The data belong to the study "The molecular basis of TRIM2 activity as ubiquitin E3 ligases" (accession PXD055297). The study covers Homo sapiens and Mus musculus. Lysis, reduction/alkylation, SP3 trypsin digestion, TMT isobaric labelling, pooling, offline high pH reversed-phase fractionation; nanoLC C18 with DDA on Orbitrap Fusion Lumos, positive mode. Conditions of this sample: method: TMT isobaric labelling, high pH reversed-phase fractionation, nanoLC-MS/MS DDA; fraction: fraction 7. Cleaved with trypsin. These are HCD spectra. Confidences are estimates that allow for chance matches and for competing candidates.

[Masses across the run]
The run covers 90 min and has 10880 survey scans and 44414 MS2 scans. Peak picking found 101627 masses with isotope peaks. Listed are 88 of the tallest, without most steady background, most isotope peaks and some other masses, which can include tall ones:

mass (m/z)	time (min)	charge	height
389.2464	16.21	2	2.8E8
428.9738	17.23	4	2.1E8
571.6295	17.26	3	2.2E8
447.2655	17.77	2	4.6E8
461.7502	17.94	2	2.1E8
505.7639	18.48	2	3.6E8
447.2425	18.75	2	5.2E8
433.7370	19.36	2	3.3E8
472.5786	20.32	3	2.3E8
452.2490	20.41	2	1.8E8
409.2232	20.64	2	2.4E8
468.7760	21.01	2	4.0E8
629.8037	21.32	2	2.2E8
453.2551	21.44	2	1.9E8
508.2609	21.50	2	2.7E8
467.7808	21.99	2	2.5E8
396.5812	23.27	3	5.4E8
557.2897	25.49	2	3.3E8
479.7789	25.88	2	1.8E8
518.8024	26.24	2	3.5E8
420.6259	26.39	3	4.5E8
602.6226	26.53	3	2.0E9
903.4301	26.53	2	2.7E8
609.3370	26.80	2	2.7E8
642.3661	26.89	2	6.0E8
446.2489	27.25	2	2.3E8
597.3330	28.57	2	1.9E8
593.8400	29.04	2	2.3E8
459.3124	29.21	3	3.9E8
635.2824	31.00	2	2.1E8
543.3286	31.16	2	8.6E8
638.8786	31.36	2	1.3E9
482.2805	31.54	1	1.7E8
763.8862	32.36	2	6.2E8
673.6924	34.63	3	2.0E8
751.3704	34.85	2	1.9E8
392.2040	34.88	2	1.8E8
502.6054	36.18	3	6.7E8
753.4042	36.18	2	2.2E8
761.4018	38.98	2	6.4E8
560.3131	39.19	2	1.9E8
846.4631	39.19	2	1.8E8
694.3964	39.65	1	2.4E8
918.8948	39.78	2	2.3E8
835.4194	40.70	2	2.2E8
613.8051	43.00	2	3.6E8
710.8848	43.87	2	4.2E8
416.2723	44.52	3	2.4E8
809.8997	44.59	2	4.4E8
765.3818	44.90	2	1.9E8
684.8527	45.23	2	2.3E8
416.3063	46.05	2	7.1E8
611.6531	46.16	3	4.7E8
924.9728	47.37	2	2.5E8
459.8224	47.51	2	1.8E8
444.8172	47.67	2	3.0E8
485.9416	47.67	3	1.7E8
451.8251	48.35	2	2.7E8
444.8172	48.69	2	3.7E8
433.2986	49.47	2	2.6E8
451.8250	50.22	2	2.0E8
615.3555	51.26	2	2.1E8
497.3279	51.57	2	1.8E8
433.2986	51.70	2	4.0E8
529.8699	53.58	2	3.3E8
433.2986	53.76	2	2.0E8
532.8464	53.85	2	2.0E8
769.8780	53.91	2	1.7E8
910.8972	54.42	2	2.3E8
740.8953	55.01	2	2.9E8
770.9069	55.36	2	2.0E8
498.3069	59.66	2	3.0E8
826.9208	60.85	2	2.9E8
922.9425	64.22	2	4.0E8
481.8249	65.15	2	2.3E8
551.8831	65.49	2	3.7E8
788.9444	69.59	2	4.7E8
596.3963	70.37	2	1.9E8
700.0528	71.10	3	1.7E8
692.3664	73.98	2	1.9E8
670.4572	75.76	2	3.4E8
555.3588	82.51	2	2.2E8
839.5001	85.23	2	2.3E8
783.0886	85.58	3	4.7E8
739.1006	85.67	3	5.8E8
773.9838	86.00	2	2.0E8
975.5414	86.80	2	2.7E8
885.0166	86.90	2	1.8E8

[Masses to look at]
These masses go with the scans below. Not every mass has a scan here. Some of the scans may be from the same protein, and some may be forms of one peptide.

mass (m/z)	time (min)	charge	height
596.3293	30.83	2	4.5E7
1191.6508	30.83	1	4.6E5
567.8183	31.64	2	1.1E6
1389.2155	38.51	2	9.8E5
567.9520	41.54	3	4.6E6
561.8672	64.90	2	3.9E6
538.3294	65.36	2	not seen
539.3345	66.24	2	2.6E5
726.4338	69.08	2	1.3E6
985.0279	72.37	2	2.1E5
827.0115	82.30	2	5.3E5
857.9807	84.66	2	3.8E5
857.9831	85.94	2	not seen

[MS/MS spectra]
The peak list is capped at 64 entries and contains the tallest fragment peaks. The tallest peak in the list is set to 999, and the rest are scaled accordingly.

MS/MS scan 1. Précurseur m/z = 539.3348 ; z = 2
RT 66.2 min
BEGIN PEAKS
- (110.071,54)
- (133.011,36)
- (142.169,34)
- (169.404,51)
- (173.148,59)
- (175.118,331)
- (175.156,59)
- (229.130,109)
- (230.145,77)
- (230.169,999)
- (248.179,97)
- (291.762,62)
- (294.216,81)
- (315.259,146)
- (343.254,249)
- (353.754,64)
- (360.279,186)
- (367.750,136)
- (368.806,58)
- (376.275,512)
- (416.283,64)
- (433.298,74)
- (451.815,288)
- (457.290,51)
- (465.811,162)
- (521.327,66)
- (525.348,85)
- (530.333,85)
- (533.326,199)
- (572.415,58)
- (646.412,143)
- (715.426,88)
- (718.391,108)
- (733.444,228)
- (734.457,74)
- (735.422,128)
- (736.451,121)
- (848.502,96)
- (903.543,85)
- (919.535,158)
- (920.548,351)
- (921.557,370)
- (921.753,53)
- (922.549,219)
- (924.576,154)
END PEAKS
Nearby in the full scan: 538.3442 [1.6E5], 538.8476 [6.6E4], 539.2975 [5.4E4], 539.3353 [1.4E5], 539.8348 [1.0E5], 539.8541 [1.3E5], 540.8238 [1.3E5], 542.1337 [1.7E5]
Top hit: [TMT6plex]-LW[Trp->Kynurenin]ISVAR, probable, 90%
Protein: 116 kDa U5 small nuclear ribonucleoprotein component (Eftud2, O08810)
Ions assigned: 175.118 y1, 229.130 y2-NH3, 230.169 tag ion, 315.259 a1, 343.254 b1, 530.333 precursor-H2O²⁺, 533.326 b2, 646.412 b3, 715.426 b4-H2O, 718.391 y6-NH3, 733.444 b4, 735.422 y6, 903.543 b6

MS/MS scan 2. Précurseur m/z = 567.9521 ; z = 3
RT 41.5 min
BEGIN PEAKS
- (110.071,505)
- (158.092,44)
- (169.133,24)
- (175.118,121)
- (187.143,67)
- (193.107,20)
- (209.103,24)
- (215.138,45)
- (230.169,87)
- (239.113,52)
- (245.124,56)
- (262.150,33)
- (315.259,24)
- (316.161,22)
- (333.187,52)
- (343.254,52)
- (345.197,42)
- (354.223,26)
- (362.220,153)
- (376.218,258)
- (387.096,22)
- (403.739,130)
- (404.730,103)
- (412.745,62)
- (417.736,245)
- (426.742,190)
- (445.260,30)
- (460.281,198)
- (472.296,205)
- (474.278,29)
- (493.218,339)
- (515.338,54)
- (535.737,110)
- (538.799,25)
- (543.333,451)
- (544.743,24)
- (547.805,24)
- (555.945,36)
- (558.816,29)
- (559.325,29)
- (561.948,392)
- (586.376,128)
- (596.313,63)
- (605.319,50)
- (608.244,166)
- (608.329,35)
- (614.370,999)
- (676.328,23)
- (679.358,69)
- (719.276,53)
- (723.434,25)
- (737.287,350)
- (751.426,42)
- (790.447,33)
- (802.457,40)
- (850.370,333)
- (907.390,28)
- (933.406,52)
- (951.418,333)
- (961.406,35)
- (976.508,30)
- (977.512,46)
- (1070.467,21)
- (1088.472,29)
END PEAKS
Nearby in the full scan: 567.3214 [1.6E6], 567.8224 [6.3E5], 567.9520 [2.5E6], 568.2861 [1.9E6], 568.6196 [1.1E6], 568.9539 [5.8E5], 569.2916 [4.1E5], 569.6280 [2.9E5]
Top hit: [TMT6plex]-LEAAHTLEDC[Carbamidomethyl]ASR, secure, 99%
Protein: Kinesin light chain 2 (Klc2, O88448)
Ions assigned: 110.071 imm. H, 158.092 y1-NH3, 175.118 y1, 187.143 int. TL-CO, 209.103 int. AH, 215.138 int. TL, 230.169 tag ion, 239.113 int. HT, 245.124 y2-NH3, 262.150 y2, 315.259 a1, 316.161 y3-NH3, 333.187 y3, 343.254 b1, 376.218 b5²⁺, 417.736 b6-H2O²⁺, 426.742 b6²⁺, 472.296 b2, 474.278 b7-H2O²⁺, 493.218 y4, 515.338 a3, 535.737 y9-H2O²⁺, 538.799 b8-H2O²⁺, 543.333 b3, 544.743 y9²⁺, 547.805 b8²⁺, 561.948 precursor-H2O³⁺, 586.376 a4, 596.313 b9-H2O²⁺, 605.319 b9²⁺, 608.244 y5, 614.370 b4, 676.328 b10-H2O²⁺, 719.276 y6-H2O, 723.434 a5, 737.287 y6, 751.426 b5, 850.370 y7, 933.406 y8-H2O, 951.418 y8, 1070.467 y9-H2O, 1088.472 y9

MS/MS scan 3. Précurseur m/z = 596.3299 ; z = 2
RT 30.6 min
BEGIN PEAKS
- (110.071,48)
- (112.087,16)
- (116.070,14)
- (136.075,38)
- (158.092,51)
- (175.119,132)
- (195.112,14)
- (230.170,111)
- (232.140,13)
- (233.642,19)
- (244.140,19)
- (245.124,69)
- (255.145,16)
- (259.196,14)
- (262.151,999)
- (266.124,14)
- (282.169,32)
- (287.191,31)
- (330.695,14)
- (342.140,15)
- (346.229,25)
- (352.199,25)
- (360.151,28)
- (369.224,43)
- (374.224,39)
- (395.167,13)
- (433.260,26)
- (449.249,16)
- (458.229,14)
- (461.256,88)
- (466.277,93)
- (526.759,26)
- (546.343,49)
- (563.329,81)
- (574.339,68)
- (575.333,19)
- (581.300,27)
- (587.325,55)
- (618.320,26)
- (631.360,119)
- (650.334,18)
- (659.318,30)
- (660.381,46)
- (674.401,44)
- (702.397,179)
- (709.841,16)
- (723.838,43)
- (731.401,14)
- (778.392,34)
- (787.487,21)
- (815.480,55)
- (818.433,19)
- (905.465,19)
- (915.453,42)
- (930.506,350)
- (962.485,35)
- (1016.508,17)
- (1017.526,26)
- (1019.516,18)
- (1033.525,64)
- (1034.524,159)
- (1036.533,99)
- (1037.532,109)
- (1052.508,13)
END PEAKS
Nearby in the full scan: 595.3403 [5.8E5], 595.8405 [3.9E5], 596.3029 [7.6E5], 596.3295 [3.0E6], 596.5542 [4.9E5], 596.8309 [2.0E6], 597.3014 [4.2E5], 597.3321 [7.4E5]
Top hit: [TMT6plex]-GSSIGAIDSR, secure, 99%
Protein: Citrate synthase, mitochondrial (Cs, Q9CZU6)
Ions assigned: 112.087 imm. R-NH3, 158.092 y1-NH3, 175.119 y1, 230.170 tag ion, 244.140 y2-H2O, 245.124 y2-NH3, 259.196 a1, 262.151 y2, 287.191 b1, 346.229 a2, 360.151 y3-NH3, 374.224 b2, 433.260 a3, 461.256 b3, 546.343 a4, 574.339 b4, 587.325 precursor-H2O²⁺, 618.320 y6, 631.360 b5, 674.401 a6, 702.397 b6, 731.401 y7, 787.487 a7, 815.480 b7, 818.433 y8, 905.465 y9, 930.506 b8

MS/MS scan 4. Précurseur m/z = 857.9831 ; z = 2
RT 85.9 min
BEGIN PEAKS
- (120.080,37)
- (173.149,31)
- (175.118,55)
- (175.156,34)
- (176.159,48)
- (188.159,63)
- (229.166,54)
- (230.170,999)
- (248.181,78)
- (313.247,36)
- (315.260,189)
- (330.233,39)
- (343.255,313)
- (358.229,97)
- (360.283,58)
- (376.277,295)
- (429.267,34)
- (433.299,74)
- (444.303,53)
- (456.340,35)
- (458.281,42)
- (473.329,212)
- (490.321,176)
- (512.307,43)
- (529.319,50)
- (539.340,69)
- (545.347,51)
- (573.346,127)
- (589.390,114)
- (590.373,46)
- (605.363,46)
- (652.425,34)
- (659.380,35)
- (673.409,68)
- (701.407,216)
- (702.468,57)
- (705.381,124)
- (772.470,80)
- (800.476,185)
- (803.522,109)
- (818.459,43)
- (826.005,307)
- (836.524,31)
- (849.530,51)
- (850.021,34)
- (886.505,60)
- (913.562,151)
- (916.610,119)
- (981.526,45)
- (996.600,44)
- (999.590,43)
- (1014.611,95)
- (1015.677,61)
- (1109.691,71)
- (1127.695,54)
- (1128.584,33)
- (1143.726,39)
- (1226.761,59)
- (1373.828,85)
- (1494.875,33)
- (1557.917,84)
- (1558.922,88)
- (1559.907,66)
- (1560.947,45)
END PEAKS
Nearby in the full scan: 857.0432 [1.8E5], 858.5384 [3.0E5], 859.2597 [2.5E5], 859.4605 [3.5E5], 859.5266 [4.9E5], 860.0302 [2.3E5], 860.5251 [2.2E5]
Top hit: [TMT6plex]-LW[Trp->Kynurenin]GDIYFNPK[TMT6plex], probable, 85%
Protein: 116 kDa U5 small nuclear ribonucleoprotein component (Eftud2, O08810)
Ions assigned: 120.080 imm. F, 230.170 tag ion, 315.260 a1, 343.255 b1, 376.277 y1, 473.329 y2, 705.381 b4, 818.459 b5, 981.526 b6

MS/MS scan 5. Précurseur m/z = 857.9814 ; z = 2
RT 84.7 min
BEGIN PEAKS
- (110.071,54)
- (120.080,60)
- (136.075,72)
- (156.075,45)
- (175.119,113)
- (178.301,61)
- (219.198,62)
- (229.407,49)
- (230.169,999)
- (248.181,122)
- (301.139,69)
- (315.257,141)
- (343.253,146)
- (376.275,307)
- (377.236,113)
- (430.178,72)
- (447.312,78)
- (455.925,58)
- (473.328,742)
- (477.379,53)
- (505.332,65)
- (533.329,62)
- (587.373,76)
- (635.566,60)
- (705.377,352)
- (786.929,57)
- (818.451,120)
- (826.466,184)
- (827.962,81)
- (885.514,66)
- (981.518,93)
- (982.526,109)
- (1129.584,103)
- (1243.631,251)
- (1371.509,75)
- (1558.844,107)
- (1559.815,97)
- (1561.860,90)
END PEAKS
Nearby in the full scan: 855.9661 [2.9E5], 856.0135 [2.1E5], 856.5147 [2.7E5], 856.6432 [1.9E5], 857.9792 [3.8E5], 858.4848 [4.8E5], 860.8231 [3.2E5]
The same precursor as scan 4. The peaks in common include that scan's b1, b4, b5, b6, y1 and y2.
Top hit: [TMT6plex]-LW[Trp->Kynurenin]GDIYFNPK[TMT6plex], probable, 90%
Protein: 116 kDa U5 small nuclear ribonucleoprotein component (Eftud2, O08810)
Ions assigned: 120.080 imm. F, 136.075 imm. Y, 230.169 tag ion, 315.257 a1, 343.253 b1, 376.275 y1, 473.328 y2, 505.332 a2, 533.329 b2, 587.373 y3, 705.377 b4, 818.451 b5, 981.518 b6, 982.526 b6 iso1

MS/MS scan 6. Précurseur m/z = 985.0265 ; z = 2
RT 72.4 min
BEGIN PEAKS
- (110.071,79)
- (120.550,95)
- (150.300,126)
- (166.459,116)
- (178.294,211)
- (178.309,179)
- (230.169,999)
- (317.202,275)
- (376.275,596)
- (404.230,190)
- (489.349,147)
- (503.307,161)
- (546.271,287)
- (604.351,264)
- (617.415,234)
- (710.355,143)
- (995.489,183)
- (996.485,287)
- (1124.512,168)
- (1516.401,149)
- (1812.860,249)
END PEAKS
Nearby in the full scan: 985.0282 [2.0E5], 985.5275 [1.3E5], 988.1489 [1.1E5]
Top hit: [TMT6plex]-SSVTFEDEVEQIK[TMT6plex], secure, 99%
Protein: G-protein coupled receptor 161 (Gpr161, B2RPY5)
Ions assigned: 230.169 tag ion, 317.202 b1, 376.275 y1, 404.230 b2, 503.307 b3, 604.351 b4, 617.415 y3, 995.489 b7, 1124.512 b8

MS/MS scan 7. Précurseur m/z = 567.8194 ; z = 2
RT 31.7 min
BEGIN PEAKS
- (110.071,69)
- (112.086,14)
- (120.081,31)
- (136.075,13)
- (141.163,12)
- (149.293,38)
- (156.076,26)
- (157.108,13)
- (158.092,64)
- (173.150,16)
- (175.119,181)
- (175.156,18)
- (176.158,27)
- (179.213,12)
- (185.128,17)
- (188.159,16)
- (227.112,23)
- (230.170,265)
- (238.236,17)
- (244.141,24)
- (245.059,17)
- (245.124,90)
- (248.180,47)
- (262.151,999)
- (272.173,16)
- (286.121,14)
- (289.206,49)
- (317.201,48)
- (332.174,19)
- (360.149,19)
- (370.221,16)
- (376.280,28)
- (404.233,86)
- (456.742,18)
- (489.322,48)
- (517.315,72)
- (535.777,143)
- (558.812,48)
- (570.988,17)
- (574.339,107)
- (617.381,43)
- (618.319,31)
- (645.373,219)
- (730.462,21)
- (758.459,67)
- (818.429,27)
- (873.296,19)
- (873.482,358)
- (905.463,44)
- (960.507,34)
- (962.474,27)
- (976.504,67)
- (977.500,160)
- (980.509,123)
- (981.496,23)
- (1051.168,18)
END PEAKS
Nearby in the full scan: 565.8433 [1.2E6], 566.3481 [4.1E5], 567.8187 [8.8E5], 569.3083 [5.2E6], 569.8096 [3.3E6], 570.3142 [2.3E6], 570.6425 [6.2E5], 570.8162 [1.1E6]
Relative to scan 3, the neutral mass is about 57.02 Da lighter. The peaks in common include scan 3's y1, y2, y6 and y8. Moved by the same mass: scan 3's b2 to 317.201 (b1 here), b3 to 404.233 (b2 here), b4 to 517.315 (b3 here), b5 to 574.339 (b4 here), b6 to 645.373 (b5 here).
Top hit: [TMT6plex]-SSIGAIDSR, secure, 99%
Protein: Citrate synthase, mitochondrial (Cs, Q9CZU6)
Ions assigned: 112.086 imm. R-NH3, 157.108 y1-H2O, 158.092 y1-NH3, 175.119 y1, 185.128 int. AI, 230.170 tag ion, 244.141 y2-H2O, 245.124 y2-NH3, 262.151 y2, 289.206 a1, 317.201 b1, 360.149 y3-NH3, 404.233 b2, 489.322 a3, 517.315 b3, 558.812 precursor-H2O²⁺, 574.339 b4, 617.381 a5, 618.319 y6, 645.373 b5, 730.462 a6, 758.459 b6, 818.429 y8, 873.482 b7, 960.507 b8

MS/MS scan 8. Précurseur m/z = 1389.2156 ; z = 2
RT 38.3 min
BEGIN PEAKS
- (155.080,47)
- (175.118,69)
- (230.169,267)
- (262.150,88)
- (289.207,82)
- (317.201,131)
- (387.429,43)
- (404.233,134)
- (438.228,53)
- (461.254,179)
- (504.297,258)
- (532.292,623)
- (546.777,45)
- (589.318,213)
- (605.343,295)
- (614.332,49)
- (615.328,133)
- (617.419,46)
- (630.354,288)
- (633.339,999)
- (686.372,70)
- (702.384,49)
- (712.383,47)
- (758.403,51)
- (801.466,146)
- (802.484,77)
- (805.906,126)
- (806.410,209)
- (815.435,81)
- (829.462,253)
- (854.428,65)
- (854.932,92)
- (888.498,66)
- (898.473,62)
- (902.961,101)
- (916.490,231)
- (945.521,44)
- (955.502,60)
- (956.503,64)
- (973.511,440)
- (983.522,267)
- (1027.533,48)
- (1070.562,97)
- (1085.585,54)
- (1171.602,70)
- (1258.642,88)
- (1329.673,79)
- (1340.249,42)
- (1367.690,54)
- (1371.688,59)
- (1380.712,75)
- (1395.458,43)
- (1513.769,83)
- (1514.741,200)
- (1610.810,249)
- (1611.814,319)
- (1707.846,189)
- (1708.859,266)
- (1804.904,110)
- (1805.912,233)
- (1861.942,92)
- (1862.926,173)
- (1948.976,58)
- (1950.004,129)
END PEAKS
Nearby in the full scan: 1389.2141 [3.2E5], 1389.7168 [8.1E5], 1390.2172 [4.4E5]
Top hit: [TMT6plex]-SSGATPVSGPPPPSASSTPAGQPTAVSR, secure, 99%
Protein: SRC kinase signaling inhibitor 1 (Srcin1, Q9QWI6)
Ions assigned: 155.080 int. GP, 175.118 y1, 230.169 tag ion, 262.150 y2, 289.207 a1, 317.201 b1, 404.233 b2, 461.254 b3, 504.297 a4, 532.292 b4, 605.343 a5, 615.328 b5-H2O, 630.354 y6, 633.339 b5, 712.383 b6-H2O, 758.403 y7, 801.466 a7, 805.906 y17²⁺, 806.410 y17²⁺ iso1, 815.435 y8, 829.462 b7, 854.428 y18²⁺, 854.932 y18²⁺ iso1, 888.498 a8, 898.473 b8-H2O, 902.961 y19²⁺, 916.490 b8, 945.521 a9, 955.502 b9-H2O, 956.503 b9-H2O iso1, 973.511 b9, 983.522 y10, 1070.562 b10, 1171.602 y12, 1258.642 y13, 1329.673 y14, 1380.712 precursor-NH3²⁺, 1513.769 y16, 1610.810 y17, 1611.814 y17 iso1, 1707.846 y18, 1708.859 y18 iso1, 1804.904 y19, 1805.912 y19 iso1, 1861.942 y20, 1948.976 y21

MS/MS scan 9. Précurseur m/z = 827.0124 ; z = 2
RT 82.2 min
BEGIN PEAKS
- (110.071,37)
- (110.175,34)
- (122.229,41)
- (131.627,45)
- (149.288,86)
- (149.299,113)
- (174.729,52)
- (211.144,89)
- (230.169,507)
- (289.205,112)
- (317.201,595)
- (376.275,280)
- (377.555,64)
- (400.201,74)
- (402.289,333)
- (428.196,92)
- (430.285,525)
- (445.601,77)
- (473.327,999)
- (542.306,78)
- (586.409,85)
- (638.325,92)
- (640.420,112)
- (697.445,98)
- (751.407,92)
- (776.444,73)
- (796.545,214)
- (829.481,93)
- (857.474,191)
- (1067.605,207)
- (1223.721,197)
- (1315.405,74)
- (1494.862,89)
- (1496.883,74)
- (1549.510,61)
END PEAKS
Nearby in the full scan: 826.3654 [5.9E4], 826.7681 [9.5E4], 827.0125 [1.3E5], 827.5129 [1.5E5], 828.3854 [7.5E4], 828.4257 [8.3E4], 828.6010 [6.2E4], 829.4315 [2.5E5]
Top hit: [TMT6plex]-SIPLGC[Carbamidomethyl]PLLPK[TMT6plex], secure, 99%
Protein: A-kinase anchor protein 1, mitochondrial (Akap1, O08715)
Ions assigned: 211.144 int. IP, 230.169 tag ion, 289.205 a1, 317.201 b1, 376.275 y1, 402.289 a2, 428.196 int. PLGC[Carbamidomethyl], 430.285 b2, 473.327 y2, 586.409 y3, 640.420 b4, 697.445 b5, 796.545 y5, 829.481 a6, 857.474 b6, 1067.605 b8, 1223.721 y9

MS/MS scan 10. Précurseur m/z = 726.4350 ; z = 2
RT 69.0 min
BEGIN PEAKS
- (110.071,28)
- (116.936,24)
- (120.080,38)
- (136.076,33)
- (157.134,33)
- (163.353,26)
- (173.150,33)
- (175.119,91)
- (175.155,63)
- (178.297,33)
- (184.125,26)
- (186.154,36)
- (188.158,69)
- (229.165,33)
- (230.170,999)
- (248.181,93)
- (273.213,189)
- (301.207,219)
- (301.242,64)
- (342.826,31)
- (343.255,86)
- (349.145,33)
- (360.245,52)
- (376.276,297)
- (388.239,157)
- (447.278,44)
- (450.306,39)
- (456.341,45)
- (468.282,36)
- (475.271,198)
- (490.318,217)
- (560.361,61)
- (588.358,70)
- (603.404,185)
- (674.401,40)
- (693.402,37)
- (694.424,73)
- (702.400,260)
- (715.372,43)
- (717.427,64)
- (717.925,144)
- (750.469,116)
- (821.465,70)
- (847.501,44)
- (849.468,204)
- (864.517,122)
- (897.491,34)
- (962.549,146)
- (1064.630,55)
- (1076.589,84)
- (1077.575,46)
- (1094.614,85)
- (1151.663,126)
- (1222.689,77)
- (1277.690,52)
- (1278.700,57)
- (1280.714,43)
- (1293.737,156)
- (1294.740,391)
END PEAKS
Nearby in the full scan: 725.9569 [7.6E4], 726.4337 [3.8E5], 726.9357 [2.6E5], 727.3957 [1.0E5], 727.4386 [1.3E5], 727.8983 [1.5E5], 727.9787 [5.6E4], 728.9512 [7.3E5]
Top hit: [TMT6plex]-ASSLNFLNK[TMT6plex], secure, 99%
Protein: Kinesin light chain 2 (Klc2, O88448)
Ions assigned: 120.080 imm. F, 230.170 tag ion, 273.213 a1, 301.207 b1, 360.245 a2, 376.276 y1, 388.239 b2, 447.278 a3, 475.271 b3, 490.318 y2, 560.361 a4, 588.358 b4, 603.404 y3, 674.401 a5, 702.400 b5, 717.427 precursor-H2O²⁺, 717.925 precursor-NH3²⁺, 750.469 y4, 849.468 b6, 864.517 y5, 962.549 b7, 1064.630 y7, 1076.589 b8, 1151.663 y8

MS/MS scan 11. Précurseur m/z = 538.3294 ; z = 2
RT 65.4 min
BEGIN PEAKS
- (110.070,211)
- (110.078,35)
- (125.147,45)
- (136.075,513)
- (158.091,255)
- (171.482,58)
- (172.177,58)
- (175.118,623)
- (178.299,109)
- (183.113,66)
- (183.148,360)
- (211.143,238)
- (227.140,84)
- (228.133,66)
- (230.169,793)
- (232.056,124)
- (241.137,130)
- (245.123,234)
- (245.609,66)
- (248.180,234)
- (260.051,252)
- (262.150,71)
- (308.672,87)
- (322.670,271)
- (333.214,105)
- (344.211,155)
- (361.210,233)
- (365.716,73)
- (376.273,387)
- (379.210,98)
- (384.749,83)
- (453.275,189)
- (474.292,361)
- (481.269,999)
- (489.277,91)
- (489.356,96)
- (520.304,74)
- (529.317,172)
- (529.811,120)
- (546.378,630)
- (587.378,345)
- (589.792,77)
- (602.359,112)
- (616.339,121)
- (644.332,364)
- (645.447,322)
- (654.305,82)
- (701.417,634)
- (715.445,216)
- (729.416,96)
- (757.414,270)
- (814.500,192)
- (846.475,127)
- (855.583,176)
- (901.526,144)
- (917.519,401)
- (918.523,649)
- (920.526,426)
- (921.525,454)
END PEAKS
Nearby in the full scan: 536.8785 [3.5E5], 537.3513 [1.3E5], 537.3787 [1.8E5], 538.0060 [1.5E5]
Top hit: [TMT6plex]-MINIISR, favoured, 80%; alternatively [TMT6plex]-MIINISR, outside chance, 10%
These differ by one swap of neighbours.
Protein: Arginine--tRNA ligase, cytoplasmic (RARS1, P54136, Homo sapiens), if the peptide is right
Ions assigned under the best match: 158.091 y1-NH3, 175.118 y1, 230.169 tag ion, 245.123 y2-NH3, 262.150 y2, 333.214 a1, 361.210 b1, 474.292 b2, 529.317 precursor-H2O²⁺, 529.811 precursor-NH3²⁺, 602.359 y5, 701.417 b4, 715.445 y6, 814.500 b5, 901.526 b6

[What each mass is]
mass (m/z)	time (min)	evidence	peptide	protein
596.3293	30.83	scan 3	[TMT6plex]-GSSIGAIDSR	Cs
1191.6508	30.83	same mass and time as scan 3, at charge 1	[TMT6plex]-GSSIGAIDSR	Cs
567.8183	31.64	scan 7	[TMT6plex]-SSIGAIDSR	Cs
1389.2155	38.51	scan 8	[TMT6plex]-SSGATPVSGPPPPSASSTPAGQPTAVSR	Srcin1
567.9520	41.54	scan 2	[TMT6plex]-LEAAHTLEDC[Carbamidomethyl]ASR	Klc2
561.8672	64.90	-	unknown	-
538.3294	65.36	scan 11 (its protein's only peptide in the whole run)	[TMT6plex]-MINIISR (uncertain)	RARS1, if the peptide is right (rests on one peptide)
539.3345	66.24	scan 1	[TMT6plex]-LW[Trp->Kynurenin]ISVAR	Eftud2
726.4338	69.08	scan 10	[TMT6plex]-ASSLNFLNK[TMT6plex]	Klc2
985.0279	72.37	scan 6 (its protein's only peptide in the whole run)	[TMT6plex]-SSVTFEDEVEQIK[TMT6plex]	Gpr161 (rests on one peptide)
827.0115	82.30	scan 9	[TMT6plex]-SIPLGC[Carbamidomethyl]PLLPK[TMT6plex]	Akap1
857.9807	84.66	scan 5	[TMT6plex]-LW[Trp->Kynurenin]GDIYFNPK[TMT6plex]	Eftud2
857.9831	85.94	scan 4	[TMT6plex]-LW[Trp->Kynurenin]GDIYFNPK[TMT6plex]	Eftud2

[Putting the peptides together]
- Scans 1, 4 and 5: 2 peptides of 116 kDa U5 small nuclear ribonucleoprotein component (Eftud2, O08810). These scans cover residues 342-351 and 529-535 of its 971 residues.
- Scans 2 and 10: 2 peptides of Kinesin light chain 2 (Klc2, O88448). These scans cover residues 463-475 and 573-581 of its 599 residues.
- Scans 3 and 7: 2 peptides of Citrate synthase, mitochondrial (Cs, Q9CZU6). These scans cover residues 224-233 of its 464 residues.